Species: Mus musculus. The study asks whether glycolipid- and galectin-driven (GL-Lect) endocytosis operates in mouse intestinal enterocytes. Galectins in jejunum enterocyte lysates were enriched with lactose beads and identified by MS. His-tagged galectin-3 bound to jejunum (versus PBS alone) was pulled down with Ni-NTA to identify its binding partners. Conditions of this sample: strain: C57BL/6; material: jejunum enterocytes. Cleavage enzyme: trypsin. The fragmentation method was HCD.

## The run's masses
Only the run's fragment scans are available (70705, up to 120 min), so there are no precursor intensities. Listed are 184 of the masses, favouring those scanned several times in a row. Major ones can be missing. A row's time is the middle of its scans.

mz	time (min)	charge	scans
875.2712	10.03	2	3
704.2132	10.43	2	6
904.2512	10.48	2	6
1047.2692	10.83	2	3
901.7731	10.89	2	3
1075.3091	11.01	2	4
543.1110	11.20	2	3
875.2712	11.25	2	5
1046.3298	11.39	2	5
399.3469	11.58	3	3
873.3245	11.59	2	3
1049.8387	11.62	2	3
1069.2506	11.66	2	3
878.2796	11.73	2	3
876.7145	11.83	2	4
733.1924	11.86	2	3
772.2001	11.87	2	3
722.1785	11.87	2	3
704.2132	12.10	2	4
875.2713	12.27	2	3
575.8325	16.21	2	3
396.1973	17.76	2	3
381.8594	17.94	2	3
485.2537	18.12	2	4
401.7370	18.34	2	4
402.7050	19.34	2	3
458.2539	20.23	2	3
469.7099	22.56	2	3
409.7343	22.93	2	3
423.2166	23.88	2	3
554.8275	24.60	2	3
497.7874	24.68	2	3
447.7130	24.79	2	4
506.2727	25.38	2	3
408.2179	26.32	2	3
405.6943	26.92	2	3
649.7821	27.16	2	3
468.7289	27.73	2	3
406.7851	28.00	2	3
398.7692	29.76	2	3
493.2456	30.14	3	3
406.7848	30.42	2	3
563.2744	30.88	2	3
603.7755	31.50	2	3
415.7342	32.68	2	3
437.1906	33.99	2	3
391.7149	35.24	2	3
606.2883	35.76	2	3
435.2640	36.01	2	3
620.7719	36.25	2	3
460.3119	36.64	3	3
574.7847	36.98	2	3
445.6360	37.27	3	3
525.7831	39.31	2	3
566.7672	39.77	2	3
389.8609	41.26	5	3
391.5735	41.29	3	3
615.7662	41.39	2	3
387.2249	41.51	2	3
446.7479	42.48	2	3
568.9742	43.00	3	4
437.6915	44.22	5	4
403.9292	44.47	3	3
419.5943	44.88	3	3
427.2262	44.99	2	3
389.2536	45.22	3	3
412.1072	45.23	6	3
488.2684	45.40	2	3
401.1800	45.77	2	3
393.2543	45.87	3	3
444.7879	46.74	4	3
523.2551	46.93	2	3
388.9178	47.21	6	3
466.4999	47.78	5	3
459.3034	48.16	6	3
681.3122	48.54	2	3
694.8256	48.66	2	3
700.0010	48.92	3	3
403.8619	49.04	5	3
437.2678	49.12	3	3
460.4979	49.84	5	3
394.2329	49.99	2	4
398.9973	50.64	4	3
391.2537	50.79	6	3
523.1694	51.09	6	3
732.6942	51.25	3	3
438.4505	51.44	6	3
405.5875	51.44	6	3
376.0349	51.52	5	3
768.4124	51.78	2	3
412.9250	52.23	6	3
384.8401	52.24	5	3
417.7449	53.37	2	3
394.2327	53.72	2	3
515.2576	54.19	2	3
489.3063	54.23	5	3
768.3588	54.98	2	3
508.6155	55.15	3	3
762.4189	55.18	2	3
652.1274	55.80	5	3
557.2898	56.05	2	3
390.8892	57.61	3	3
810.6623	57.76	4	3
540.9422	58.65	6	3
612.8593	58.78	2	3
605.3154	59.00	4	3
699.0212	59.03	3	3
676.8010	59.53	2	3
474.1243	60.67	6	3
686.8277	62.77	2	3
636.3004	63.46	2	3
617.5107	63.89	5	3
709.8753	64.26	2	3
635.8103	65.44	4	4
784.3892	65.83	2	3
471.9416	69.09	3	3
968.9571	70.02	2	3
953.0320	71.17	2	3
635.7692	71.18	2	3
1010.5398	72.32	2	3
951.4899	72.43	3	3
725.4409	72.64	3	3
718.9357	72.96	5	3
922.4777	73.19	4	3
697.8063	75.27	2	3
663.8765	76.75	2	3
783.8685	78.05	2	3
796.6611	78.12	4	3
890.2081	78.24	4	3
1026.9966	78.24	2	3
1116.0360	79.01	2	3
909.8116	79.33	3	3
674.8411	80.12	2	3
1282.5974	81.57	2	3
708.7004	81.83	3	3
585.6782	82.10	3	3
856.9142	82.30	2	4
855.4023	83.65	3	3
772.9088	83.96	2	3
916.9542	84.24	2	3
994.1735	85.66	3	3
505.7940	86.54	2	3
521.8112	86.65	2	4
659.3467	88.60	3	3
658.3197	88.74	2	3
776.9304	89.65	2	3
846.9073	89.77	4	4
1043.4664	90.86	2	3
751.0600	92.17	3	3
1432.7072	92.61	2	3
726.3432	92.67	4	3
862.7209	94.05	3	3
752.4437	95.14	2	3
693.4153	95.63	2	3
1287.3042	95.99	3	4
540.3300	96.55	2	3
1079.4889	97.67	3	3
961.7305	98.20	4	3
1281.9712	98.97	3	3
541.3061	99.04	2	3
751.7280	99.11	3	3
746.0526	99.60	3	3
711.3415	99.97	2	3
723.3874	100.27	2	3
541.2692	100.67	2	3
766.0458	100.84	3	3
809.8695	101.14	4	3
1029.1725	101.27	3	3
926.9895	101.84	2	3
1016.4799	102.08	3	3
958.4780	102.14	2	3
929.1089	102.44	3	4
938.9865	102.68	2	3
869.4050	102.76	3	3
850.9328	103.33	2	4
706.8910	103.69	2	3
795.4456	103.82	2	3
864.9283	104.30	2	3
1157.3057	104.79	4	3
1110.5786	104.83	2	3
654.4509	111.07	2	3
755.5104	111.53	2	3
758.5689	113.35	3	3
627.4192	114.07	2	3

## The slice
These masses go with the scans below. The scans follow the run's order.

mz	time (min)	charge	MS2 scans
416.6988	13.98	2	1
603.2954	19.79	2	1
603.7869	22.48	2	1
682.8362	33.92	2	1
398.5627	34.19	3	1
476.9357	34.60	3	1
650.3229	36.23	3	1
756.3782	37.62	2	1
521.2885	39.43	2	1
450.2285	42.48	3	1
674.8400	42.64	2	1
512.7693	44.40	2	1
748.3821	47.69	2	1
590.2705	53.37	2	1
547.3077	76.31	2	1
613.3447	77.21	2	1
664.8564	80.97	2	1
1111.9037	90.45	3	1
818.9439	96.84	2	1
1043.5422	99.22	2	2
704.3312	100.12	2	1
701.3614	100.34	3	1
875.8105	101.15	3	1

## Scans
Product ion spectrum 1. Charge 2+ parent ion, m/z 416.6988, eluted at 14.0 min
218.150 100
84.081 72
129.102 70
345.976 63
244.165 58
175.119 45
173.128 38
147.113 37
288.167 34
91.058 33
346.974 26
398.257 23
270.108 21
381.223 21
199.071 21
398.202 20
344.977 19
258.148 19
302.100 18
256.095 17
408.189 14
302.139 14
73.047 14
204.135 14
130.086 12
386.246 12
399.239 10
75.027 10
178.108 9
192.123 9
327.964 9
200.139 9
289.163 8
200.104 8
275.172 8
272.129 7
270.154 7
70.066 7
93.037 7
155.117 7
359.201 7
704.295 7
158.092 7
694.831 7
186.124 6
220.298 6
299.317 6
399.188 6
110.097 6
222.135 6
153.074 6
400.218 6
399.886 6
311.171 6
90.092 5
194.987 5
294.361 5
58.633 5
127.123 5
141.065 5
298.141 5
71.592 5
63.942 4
Ranked matches:
1) KGDDQNR, 90%
Annotation: {"175.119": "y1", "289.163": "y2", "704.295": "y6", "186.124": "b2", "158.092": "y1-NH3", "408.189": "precursor-NH3++", "84.081": "immonium K-NH3"}

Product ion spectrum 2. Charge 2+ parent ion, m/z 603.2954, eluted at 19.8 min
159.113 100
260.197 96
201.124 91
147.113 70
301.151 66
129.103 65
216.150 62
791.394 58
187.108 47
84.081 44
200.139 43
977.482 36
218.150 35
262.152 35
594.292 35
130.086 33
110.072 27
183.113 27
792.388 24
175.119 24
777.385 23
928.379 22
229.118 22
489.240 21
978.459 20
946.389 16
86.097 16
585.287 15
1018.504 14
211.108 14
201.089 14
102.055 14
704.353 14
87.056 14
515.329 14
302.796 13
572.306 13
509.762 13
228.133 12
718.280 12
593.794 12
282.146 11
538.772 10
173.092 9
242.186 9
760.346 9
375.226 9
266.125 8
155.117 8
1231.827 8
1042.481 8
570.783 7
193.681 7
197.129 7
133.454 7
Ranked matches:
1) EVAENC[Carbamidomethyl]KDIK, 99%
Annotation: {"147.113": "y1", "260.197": "y2", "375.226": "y3", "777.385": "y6", "977.482": "y8", "489.240": "y8++", "538.772": "y9++", "229.118": "b2", "946.389": "b8", "129.103": "y1-H2O", "130.086": "y1-NH3", "242.186": "y2-H2O", "211.108": "b2-H2O", "282.146": "b3-H2O", "928.379": "b8-H2O", "102.055": "a1", "201.124": "a2", "594.292": "precursor-H2O++", "84.081": "immonium K-NH3", "86.097": "immonium L/I", "87.056": "immonium N"}

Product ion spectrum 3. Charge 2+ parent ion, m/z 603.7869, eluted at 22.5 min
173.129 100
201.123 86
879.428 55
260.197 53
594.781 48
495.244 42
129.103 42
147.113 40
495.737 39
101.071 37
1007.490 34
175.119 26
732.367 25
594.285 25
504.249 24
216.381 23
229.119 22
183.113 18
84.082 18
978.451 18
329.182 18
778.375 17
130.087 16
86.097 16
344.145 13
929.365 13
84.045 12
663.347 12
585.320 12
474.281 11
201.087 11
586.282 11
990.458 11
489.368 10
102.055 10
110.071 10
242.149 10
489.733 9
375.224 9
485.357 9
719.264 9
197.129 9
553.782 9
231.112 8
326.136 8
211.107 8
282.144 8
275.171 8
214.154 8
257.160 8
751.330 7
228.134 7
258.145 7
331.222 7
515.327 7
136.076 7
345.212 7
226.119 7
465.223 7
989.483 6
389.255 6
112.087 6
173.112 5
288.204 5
Against scan 2, this peptide measures about 0.98 Da heavier. Shared peaks include that scan's b2, y1, y2 and y3. Shifted by that mass, divided by the ion's charge: that scan's y6 to 778.375, y8 to 978.451, y8++ to 489.733.
Ranked matches:
1) EVAEN[Deamidated]C[Carbamidomethyl]KDIK, 99%
Annotation: {"147.113": "y1", "260.197": "y2", "375.224": "y3", "663.347": "y5", "778.375": "y6", "978.451": "y8", "489.733": "y8++", "229.119": "b2", "129.103": "y1-H2O", "130.087": "y1-NH3", "211.107": "b2-H2O", "282.144": "b3-H2O", "929.365": "b8-H2O", "102.055": "a1", "201.123": "a2", "594.781": "precursor-H2O++", "84.045": "immonium E-H2O", "84.082": "immonium K-NH3", "86.097": "immonium L/I"}

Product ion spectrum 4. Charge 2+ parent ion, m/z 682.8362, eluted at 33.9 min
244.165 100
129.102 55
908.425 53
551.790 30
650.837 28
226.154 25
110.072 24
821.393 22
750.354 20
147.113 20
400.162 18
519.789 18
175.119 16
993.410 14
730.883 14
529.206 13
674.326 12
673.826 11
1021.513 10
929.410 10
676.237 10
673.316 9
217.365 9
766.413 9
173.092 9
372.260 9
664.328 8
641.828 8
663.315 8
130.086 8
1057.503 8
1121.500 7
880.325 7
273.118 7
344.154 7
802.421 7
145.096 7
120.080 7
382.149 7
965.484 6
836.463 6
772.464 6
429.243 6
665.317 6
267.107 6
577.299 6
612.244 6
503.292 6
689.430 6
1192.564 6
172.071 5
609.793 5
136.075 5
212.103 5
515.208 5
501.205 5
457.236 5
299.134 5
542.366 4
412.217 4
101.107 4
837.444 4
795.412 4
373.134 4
Ranked matches: unidentified

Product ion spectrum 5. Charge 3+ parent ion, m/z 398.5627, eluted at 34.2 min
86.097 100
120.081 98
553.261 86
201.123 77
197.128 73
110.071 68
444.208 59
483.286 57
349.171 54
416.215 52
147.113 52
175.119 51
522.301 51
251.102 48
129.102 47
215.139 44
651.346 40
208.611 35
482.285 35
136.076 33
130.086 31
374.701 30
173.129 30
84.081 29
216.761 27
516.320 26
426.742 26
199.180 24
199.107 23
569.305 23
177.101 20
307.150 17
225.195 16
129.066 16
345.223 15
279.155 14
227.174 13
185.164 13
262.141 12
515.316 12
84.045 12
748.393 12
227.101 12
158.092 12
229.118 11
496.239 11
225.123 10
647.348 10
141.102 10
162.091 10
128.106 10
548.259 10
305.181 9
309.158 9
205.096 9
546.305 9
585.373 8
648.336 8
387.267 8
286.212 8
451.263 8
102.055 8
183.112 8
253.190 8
Ranked matches:
1) DLIVRDHGIR, 99%
Annotation: {"175.119": "y1", "345.223": "y3", "482.285": "y4", "426.742": "y7++", "483.286": "y8++", "229.118": "b2", "158.092": "y1-NH3", "201.123": "a2", "86.097": "immonium L/I", "110.071": "immonium H"}

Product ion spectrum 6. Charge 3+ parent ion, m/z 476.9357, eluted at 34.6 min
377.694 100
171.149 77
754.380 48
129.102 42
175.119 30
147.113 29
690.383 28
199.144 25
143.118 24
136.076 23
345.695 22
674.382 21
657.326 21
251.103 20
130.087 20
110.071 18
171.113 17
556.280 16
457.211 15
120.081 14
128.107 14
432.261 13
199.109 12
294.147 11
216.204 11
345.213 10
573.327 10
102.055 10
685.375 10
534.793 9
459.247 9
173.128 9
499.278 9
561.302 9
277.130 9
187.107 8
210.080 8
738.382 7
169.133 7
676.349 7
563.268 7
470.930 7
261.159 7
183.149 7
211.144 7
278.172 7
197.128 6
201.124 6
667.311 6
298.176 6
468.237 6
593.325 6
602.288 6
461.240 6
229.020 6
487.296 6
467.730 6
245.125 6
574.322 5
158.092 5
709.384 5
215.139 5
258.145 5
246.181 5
Ranked matches:
1) RRLEAELEAVSR, 90%
Annotation: {"175.119": "y1", "432.261": "y4", "561.302": "y5", "674.382": "y6", "278.172": "b4++", "499.278": "b8++", "534.793": "b9++", "158.092": "y1-NH3", "245.125": "y2-NH3", "738.382": "b6-NH3", "470.930": "precursor-H2O+++", "102.055": "immonium E"}

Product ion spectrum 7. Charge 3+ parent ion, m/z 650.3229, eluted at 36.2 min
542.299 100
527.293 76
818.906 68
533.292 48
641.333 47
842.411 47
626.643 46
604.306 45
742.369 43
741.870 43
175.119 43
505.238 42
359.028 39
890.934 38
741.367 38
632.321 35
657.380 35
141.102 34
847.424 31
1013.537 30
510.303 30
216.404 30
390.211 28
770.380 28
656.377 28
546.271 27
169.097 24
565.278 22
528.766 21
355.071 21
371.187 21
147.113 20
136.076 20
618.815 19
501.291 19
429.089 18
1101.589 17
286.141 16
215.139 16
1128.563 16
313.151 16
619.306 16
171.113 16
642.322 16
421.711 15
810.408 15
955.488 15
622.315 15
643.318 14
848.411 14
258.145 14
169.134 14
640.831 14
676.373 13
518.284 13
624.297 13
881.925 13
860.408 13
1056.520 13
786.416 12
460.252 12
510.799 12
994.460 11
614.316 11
Ranked matches:
1) APSGPGPTSNQLTHVDSAGR, 99%
Annotation: {"175.119": "y1", "390.211": "y4", "505.238": "y5", "604.306": "y6", "741.367": "y7", "371.187": "y7++", "842.411": "y8", "421.711": "y8++", "741.870": "y14++", "770.380": "y15++", "818.906": "y16++", "847.424": "y17++", "565.278": "y17+++", "890.934": "y18++", "626.643": "y19+++", "169.097": "b2", "313.151": "b4", "994.460": "b11", "881.925": "y18-H2O++", "546.271": "b7-H2O", "141.102": "a2", "286.141": "PTS internal", "742.369": "y14++ iso1"}

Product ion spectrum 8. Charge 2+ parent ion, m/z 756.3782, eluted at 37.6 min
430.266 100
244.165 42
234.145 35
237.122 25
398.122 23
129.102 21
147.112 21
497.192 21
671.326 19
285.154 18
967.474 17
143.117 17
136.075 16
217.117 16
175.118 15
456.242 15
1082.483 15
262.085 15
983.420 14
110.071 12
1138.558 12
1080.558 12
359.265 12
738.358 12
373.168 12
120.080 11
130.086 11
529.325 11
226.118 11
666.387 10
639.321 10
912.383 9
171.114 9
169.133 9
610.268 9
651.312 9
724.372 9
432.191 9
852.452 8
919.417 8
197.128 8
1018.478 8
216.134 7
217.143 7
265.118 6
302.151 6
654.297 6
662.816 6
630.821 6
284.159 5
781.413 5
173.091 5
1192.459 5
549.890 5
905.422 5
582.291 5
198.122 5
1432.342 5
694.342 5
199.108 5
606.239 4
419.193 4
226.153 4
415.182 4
Ranked matches:
1) AVNM[Oxidation]LDADHVPVSK, 99%
Annotation: {"147.112": "y1", "234.145": "y2", "430.266": "y4", "529.325": "y5", "666.387": "y6", "781.413": "y7", "852.452": "y8", "967.474": "y9", "1080.558": "y10", "671.326": "y12++", "171.114": "b2", "285.154": "b3", "432.191": "b4", "983.420": "b9", "1082.483": "b10", "129.102": "y1-H2O", "130.086": "y1-NH3", "216.134": "y2-H2O", "217.117": "y2-NH3", "639.321": "y12-CH4SO++", "662.816": "y12-NH3++", "919.417": "b9-CH4SO", "143.117": "a2", "724.372": "precursor-CH4SO++", "169.133": "VP-CO internal", "197.128": "VP internal", "262.085": "NM[Oxidation] internal", "284.159": "PVS internal", "415.182": "LDAD internal", "110.071": "immonium H"}

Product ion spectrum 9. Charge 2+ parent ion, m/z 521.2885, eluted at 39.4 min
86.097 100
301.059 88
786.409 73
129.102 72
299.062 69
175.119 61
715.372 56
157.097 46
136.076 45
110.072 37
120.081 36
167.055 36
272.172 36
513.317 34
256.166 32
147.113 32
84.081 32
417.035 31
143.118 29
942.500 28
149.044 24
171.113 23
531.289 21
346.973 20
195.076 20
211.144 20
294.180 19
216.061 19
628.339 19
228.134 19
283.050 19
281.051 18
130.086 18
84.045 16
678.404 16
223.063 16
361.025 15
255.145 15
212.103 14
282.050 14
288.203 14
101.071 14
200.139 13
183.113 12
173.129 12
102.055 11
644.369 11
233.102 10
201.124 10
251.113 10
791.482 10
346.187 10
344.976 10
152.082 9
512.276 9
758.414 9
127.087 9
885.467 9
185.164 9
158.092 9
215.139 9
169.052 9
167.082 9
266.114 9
Ranked matches:
1) VGVASDQLPR, 99%
Annotation: {"175.119": "y1", "272.172": "y2", "513.317": "y4", "628.339": "y5", "715.372": "y6", "786.409": "y7", "942.500": "y9", "157.097": "b2", "256.166": "b3", "158.092": "y1-NH3", "255.145": "y2-NH3", "129.102": "a2", "228.134": "GVA internal", "84.045": "immonium Q-NH3", "86.097": "immonium L/I", "101.071": "immonium Q"}

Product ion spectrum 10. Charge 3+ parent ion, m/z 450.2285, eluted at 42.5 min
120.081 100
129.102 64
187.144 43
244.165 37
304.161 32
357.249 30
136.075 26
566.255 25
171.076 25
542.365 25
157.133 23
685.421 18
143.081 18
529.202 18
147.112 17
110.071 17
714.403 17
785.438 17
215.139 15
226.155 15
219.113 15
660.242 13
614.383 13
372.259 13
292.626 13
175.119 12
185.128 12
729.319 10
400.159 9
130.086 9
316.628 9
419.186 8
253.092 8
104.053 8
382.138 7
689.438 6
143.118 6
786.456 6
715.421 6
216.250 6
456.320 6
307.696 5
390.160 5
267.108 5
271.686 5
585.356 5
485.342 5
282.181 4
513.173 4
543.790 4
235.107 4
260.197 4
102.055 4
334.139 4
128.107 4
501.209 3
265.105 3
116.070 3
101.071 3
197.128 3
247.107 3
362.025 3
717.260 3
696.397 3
Ranked matches:
1) FDHEMFGLKPK, 99%
Annotation: {"147.112": "y1", "244.165": "y2", "372.259": "y3", "485.342": "y4", "542.365": "y5", "271.686": "y5++", "689.438": "y6", "543.790": "y9++", "400.159": "b3", "529.202": "b4", "265.105": "b4++", "660.242": "b5", "129.102": "y1-H2O", "130.086": "y1-NH3", "226.155": "y2-H2O", "235.107": "a2", "501.209": "a4", "513.173": "DHEM internal", "102.055": "immonium E", "104.053": "immonium M", "110.071": "immonium H", "120.081": "immonium F"}
Likely co-fragmented peptide: LAEEVPLK [z=2] - b2 185.128, y2 260.197, y3 357.249, y5 585.356, y6 714.403, y7 785.438

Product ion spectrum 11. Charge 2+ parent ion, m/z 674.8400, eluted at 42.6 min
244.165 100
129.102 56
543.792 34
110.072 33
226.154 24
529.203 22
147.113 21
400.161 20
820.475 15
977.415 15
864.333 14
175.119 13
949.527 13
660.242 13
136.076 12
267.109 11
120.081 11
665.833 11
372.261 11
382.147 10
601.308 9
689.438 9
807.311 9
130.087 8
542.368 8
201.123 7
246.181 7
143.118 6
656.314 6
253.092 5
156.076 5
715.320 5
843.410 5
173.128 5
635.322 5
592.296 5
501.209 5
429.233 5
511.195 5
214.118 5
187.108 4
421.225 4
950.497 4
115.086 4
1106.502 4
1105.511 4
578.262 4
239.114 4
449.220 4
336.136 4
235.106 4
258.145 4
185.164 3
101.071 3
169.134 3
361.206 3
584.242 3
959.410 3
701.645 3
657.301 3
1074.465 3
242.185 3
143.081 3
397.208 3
Same neutral mass as scan 10, in a different charge state and at about the same time. The peaks in common include that scan's b4, b5, y1, y2, y3, y5, y6 and y9++.
Ranked matches:
1) FDHEMFGLKPK, 99%
Annotation: {"147.113": "y1", "244.165": "y2", "372.261": "y3", "542.368": "y5", "689.438": "y6", "820.475": "y7", "949.527": "y8", "543.792": "y9++", "601.308": "y10++", "400.161": "b3", "529.203": "b4", "660.242": "b5", "807.311": "b6", "864.333": "b7", "977.415": "b8", "1105.511": "b9", "129.102": "y1-H2O", "130.087": "y1-NH3", "226.154": "y2-H2O", "592.296": "y10-H2O++", "382.147": "b3-H2O", "511.195": "b4-H2O", "959.410": "b8-H2O", "235.106": "a2", "501.209": "a4", "665.833": "precursor-H2O++", "239.114": "HE-CO internal", "242.185": "LK internal", "253.092": "DH internal", "267.109": "HE internal", "336.136": "MFG internal", "449.220": "MFGL internal", "110.072": "immonium H", "120.081": "immonium F"}

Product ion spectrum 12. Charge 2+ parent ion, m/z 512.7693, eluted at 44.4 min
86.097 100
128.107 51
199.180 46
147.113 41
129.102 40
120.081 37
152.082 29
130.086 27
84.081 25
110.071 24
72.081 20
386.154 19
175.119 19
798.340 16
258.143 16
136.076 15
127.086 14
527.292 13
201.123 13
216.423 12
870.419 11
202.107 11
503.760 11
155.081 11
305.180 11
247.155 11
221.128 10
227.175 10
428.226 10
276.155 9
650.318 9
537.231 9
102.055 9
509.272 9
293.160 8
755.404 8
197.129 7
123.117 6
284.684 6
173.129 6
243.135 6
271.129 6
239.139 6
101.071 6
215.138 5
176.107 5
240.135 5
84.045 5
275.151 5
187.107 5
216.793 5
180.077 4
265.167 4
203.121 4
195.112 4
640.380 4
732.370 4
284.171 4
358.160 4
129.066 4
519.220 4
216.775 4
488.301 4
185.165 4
Ranked matches:
1) [Acetyl]-HLEDIVEK, 90%
Annotation: {"147.113": "y1", "276.155": "y2", "488.301": "y4", "732.370": "y6", "180.077": "b1", "293.160": "b2", "537.231": "b4", "650.318": "b5", "129.102": "y1-H2O", "130.086": "y1-NH3", "258.143": "y2-H2O", "275.151": "b2-H2O", "519.220": "b4-H2O", "152.082": "a1", "265.167": "a2", "503.760": "precursor-H2O++", "358.160": "LED internal", "72.081": "immonium V", "84.045": "immonium E-H2O", "84.081": "immonium K-NH3", "86.097": "immonium L/I", "102.055": "immonium E", "110.071": "immonium H"}

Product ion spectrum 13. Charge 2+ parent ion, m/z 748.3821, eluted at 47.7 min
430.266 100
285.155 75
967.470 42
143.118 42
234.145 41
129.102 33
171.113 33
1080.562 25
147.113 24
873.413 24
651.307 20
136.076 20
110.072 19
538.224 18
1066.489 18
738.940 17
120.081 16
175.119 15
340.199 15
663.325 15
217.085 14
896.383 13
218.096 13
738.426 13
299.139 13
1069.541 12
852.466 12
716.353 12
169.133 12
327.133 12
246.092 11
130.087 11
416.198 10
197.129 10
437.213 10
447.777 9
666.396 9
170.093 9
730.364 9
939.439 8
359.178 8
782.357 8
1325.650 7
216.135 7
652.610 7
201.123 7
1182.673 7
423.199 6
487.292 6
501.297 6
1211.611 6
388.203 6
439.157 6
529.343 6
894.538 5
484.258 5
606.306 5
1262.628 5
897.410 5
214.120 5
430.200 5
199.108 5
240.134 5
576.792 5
Compared with scan 8, the neutral mass is about 15.99 Da lighter. The peaks in common include that scan's b3, y1, y2, y4, y6, y8, y9 and y10. Moved by the same mass, divided by the ion's charge: that scan's b4 to 416.198, b10 to 1066.489, y12++ to 663.325.
Ranked matches:
1) AVNMLDADHVPVSK, 99%
Annotation: {"147.113": "y1", "234.145": "y2", "430.266": "y4", "529.343": "y5", "666.396": "y6", "852.466": "y8", "967.470": "y9", "1080.562": "y10", "1211.611": "y11", "606.306": "y11++", "1325.650": "y12", "663.325": "y12++", "171.113": "b2", "285.155": "b3", "416.198": "b4", "1066.489": "b10", "1262.628": "b12", "129.102": "y1-H2O", "130.087": "y1-NH3", "216.135": "y2-H2O", "143.118": "a2", "388.203": "a4", "169.133": "VP-CO internal", "197.129": "VP internal", "214.120": "VN internal", "218.096": "NM-CO internal", "246.092": "NM internal", "423.199": "ADHV internal", "439.157": "DADH internal", "110.072": "immonium H"}

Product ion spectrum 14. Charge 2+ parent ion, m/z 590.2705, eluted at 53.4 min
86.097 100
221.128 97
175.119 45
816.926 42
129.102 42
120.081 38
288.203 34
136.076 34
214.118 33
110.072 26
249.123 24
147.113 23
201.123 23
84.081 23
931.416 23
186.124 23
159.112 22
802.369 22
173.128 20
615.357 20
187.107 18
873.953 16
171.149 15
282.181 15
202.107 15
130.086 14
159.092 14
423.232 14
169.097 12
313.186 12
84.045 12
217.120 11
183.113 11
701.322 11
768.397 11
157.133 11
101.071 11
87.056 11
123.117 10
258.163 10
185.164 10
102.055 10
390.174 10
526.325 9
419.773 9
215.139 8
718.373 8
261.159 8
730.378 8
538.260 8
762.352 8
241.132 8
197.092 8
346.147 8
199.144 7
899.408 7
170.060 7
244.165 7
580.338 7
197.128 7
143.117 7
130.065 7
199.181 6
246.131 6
Ranked matches:
1) TFETYDTFR, 99%
Annotation: {"175.119": "y1", "423.232": "y3", "538.260": "y4", "701.322": "y5", "802.369": "y6", "931.416": "y7", "249.123": "b2", "221.128": "a2", "84.045": "immonium E-H2O", "102.055": "immonium E", "120.081": "immonium F", "136.076": "immonium Y"}

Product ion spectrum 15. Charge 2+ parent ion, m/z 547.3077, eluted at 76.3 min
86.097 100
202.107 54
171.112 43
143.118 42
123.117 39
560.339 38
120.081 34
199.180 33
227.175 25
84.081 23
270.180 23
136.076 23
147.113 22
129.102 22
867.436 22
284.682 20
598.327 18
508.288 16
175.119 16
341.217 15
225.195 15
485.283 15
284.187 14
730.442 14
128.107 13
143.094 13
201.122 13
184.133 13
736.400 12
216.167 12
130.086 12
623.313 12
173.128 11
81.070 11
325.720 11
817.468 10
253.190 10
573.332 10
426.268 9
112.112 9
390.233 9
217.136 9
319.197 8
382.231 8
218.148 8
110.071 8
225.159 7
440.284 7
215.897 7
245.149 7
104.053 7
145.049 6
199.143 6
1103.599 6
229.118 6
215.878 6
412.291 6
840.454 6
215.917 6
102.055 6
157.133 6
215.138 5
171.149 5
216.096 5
Ranked matches:
1) LLMLDYGLR, 99%
Annotation: {"175.119": "y1", "508.288": "y4", "623.313": "y5", "736.400": "y6", "867.436": "y7", "227.175": "b2", "199.180": "a2", "86.097": "immonium L/I", "104.053": "immonium M", "136.076": "immonium Y"}
Likely co-fragmented peptide: GLVAVVTGGASGLGLATAK [z=3] - y1 147.113, b2 171.112, y2 218.148, b3 270.180, y3 319.197, b4 341.217, y4 390.233, b5 440.284, y6 560.339, y8 730.442, y13 1103.599

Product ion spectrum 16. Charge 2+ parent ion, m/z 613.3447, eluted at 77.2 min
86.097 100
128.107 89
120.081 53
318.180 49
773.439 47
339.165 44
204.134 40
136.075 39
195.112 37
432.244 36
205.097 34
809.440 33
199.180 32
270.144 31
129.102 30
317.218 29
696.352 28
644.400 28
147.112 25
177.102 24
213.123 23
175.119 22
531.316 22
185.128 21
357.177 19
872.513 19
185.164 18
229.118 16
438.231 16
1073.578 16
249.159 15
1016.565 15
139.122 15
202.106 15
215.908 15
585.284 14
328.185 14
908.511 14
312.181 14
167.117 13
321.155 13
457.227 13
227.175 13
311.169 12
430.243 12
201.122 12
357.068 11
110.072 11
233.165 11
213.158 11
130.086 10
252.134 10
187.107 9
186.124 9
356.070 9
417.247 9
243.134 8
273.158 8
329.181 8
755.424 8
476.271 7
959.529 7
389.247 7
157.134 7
Ranked matches:
1) GFLVIGYSLEK, 99%
Annotation: {"147.112": "y1", "476.271": "y4", "696.352": "y6", "809.440": "y7", "908.511": "y8", "205.097": "b2", "318.180": "b3", "417.247": "b4", "129.102": "y1-H2O", "130.086": "y1-NH3", "177.102": "a2", "86.097": "immonium L/I", "120.081": "immonium F", "136.075": "immonium Y"}

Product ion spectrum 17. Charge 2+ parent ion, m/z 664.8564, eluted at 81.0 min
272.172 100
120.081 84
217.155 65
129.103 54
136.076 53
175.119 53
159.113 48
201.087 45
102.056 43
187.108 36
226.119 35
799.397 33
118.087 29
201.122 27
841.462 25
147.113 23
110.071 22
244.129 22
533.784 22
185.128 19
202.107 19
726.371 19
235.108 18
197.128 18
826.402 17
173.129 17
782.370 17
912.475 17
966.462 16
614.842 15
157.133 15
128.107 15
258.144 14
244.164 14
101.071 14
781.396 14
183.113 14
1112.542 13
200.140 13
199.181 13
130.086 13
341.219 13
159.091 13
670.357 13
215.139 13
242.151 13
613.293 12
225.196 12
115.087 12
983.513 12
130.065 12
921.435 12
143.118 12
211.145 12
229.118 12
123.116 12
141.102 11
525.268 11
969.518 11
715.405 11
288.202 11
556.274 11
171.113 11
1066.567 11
Ranked matches:
1) SVGLANQELAEVV, 99%
Annotation: {"118.087": "y1", "217.155": "y2", "187.108": "b2", "244.129": "b3", "670.357": "b7", "799.397": "b8", "912.475": "b9", "983.513": "b10", "226.119": "b3-H2O", "525.268": "b6-NH3", "782.370": "b8-NH3", "159.113": "a2", "242.151": "GLA internal", "341.219": "VGLA internal", "101.071": "immonium Q", "102.056": "immonium E"}

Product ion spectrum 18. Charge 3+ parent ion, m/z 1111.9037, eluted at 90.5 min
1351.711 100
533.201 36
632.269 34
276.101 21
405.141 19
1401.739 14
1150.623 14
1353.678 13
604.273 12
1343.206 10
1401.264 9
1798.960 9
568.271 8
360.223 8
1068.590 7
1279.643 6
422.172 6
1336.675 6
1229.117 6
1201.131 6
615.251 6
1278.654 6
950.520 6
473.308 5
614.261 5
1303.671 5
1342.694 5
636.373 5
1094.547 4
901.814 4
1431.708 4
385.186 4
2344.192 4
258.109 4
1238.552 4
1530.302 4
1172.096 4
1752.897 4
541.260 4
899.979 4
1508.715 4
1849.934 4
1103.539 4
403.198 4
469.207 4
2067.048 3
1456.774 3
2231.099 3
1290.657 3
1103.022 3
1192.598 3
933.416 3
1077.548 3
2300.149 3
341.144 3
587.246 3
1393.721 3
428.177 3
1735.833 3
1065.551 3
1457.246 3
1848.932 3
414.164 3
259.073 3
Ranked matches:
1) M[Oxidation]QEQVPGFTPGLAILQVGDRDDSNLYINVK, 90%
Annotation: {"360.223": "y3", "473.308": "y4", "636.373": "y5", "950.520": "y8", "1065.551": "y9", "1336.675": "y11", "1508.715": "y13", "1735.833": "y15", "1848.932": "y16", "1150.623": "y21++", "1201.131": "y22++", "1351.711": "y25++", "1401.264": "y26++", "276.101": "b2", "405.141": "b3", "533.201": "b4", "632.269": "b5", "933.416": "b8", "1077.548": "b20++", "1192.598": "b22++", "1342.694": "y25-H2O++", "1343.206": "y25-NH3++", "1456.774": "y27-NH3++", "259.073": "b2-NH3", "341.144": "b3-CH4SO", "568.271": "b5-CH4SO", "614.261": "b5-H2O", "615.251": "b5-NH3", "604.273": "a5", "258.109": "QE internal", "403.198": "PGFT internal", "1849.934": "y16 iso1"}

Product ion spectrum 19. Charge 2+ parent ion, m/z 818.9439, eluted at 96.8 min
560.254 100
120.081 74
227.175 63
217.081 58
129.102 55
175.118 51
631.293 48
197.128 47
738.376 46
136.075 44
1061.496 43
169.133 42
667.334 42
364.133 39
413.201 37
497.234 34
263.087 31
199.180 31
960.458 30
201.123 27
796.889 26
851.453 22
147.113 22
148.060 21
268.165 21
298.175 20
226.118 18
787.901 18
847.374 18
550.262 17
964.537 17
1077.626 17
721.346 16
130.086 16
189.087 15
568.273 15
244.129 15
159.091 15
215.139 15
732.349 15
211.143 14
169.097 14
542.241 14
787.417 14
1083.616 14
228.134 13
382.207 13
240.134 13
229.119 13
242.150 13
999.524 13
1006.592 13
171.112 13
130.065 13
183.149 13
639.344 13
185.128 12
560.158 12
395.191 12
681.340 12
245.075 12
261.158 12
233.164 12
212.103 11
Ranked matches:
1) ILIPGINDAVAPVTDE, 90%
Annotation: {"148.060": "y1", "263.087": "y2", "364.133": "y3", "560.254": "y5", "631.293": "y6", "227.175": "b2", "1006.592": "b10", "1077.626": "b11", "245.075": "y2-H2O", "542.241": "y5-H2O", "199.180": "a2", "242.150": "AVA internal", "268.165": "IPG internal", "298.175": "PVT internal", "382.207": "PGIN internal", "413.201": "PVTD internal", "497.234": "PGIND internal", "568.273": "PGINDA internal"}

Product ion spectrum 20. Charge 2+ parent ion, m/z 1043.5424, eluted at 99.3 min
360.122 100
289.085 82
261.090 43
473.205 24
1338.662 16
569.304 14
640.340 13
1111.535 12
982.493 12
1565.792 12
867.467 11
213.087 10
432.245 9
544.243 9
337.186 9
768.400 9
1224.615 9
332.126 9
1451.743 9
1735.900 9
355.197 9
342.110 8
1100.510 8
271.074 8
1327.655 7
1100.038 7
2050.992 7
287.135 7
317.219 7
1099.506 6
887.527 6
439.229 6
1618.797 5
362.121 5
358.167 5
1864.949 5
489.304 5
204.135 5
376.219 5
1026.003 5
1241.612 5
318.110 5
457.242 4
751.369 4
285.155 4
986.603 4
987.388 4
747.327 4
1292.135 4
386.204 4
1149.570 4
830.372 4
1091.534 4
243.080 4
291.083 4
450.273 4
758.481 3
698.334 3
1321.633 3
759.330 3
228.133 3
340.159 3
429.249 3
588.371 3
Ranked matches:
1) [Delta:H(2)C(2)]-LGGTIDDC[Carbamidomethyl]ELVEGLVLTQK, 40%
2) other, 60%
Annotation: {"376.219": "y3", "489.304": "y4", "588.371": "y5", "758.481": "y7", "887.527": "y8", "986.603": "y9", "1618.797": "y14", "355.197": "b4", "698.334": "b7", "1100.510": "b10", "337.186": "b4-H2O", "450.273": "b5-H2O"}

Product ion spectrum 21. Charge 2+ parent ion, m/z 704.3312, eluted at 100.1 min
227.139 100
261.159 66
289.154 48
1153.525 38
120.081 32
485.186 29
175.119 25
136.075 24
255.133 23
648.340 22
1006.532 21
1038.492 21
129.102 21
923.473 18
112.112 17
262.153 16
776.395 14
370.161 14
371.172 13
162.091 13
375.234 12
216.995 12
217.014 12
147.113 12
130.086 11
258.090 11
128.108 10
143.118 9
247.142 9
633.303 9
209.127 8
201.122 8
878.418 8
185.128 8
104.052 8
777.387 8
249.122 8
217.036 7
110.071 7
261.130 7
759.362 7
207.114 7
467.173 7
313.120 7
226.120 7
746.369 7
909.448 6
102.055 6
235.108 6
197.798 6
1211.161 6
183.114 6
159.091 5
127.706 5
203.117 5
Ranked matches:
1) [Delta:H(2)C(2)]-DLDDFQSWLSR, 80%
2) other, 20%
Annotation: {"175.119": "y1", "262.153": "y2", "375.234": "y3", "648.340": "y5", "776.395": "y6", "923.473": "y7", "1038.492": "y8", "1153.525": "y9", "255.133": "b2", "370.161": "b3", "485.186": "b4", "467.173": "b4-H2O", "227.139": "a2", "183.114": "LS-H2O internal", "201.122": "LS internal", "120.081": "immonium F", "159.091": "immonium W"}

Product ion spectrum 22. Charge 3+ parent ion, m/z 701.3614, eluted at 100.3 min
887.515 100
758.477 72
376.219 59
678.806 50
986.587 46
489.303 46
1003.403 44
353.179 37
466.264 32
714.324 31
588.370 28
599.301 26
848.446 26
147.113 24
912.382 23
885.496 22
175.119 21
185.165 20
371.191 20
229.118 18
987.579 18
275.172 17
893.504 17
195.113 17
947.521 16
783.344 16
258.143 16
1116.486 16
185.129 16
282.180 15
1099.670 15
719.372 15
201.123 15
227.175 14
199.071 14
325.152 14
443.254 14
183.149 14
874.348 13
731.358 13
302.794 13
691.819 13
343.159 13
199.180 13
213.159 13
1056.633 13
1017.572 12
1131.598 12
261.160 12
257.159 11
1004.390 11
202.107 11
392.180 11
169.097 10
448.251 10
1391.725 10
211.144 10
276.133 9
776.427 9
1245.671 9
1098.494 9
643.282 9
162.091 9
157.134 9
Ranked matches:
1) [Acetyl]-LGGTIDDC[Carbamidomethyl]ELVEGLVLTQK, 85%
2) other, 15%
Annotation: {"147.113": "y1", "275.172": "y2", "376.219": "y3", "489.303": "y4", "588.370": "y5", "758.477": "y7", "887.515": "y8", "986.587": "y9", "1099.670": "y10", "371.191": "b4", "599.301": "b6", "714.324": "b7", "1003.403": "b9", "1116.486": "b10", "257.159": "y2-H2O", "258.143": "y2-NH3", "195.113": "b2-H2O", "353.179": "b4-H2O", "466.264": "b5-H2O", "185.129": "a2", "185.165": "LV-CO internal", "201.123": "ID-CO internal", "213.159": "LV internal", "229.118": "ID internal"}

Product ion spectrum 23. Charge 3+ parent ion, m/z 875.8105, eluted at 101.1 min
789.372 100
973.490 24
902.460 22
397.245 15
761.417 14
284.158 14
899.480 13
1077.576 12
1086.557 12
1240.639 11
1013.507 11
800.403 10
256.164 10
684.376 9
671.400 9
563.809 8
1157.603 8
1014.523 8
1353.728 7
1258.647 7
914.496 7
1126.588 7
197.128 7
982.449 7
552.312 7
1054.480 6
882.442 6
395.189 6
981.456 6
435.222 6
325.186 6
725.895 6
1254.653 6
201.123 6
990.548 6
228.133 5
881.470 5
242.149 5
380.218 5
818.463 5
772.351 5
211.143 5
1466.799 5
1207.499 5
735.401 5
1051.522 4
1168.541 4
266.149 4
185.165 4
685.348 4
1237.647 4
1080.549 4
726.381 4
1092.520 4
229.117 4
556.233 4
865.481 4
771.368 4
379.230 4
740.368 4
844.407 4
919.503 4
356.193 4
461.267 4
Ranked matches:
1) VGSNDLTLVNLQLTALALPGAENSSK, 90%
Annotation: {"435.222": "y4", "789.372": "y8", "395.189": "y8++", "902.460": "y9", "973.490": "y10", "1086.557": "y11", "1157.603": "y12", "1258.647": "y13", "800.403": "b8", "899.480": "b9", "1013.507": "b10", "1126.588": "b11", "1254.653": "b12", "771.368": "y8-H2O", "772.351": "y8-NH3", "1240.639": "y13-H2O", "1353.728": "y14-H2O", "881.470": "b9-H2O", "882.442": "b9-NH3", "1237.647": "b12-NH3", "201.123": "DL-CO internal", "211.143": "LP internal", "228.133": "NL internal", "229.117": "DL internal", "242.149": "LQ internal", "256.164": "ALA internal", "556.233": "PGAENS internal"}

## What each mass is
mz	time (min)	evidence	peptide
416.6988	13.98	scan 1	KGDDQNR
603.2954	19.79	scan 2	EVAENC[Carbamidomethyl]KDIK
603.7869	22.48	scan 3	EVAEN[Deamidated]C[Carbamidomethyl]KDIK
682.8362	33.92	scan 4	no label
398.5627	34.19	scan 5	DLIVRDHGIR
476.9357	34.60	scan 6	RRLEAELEAVSR
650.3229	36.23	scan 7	APSGPGPTSNQLTHVDSAGR
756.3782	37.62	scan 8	AVNM[Oxidation]LDADHVPVSK
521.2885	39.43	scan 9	VGVASDQLPR
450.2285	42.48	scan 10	FDHEMFGLKPK
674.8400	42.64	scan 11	FDHEMFGLKPK
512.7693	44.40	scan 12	[Acetyl]-HLEDIVEK
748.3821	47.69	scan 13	AVNMLDADHVPVSK
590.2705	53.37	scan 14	TFETYDTFR
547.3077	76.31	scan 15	LLMLDYGLR
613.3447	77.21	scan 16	GFLVIGYSLEK
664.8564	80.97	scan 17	SVGLANQELAEVV
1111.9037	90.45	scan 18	M[Oxidation]QEQVPGFTPGLAILQVGDRDDSNLYINVK
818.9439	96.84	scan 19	ILIPGINDAVAPVTDE
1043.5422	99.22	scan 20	[Delta:H(2)C(2)]-LGGTIDDC[Carbamidomethyl]ELVEGLVLTQK (only a guess)
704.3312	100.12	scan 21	[Delta:H(2)C(2)]-DLDDFQSWLSR (uncertain)
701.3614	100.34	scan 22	[Acetyl]-LGGTIDDC[Carbamidomethyl]ELVEGLVLTQK
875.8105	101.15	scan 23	VGSNDLTLVNLQLTALALPGAENSSK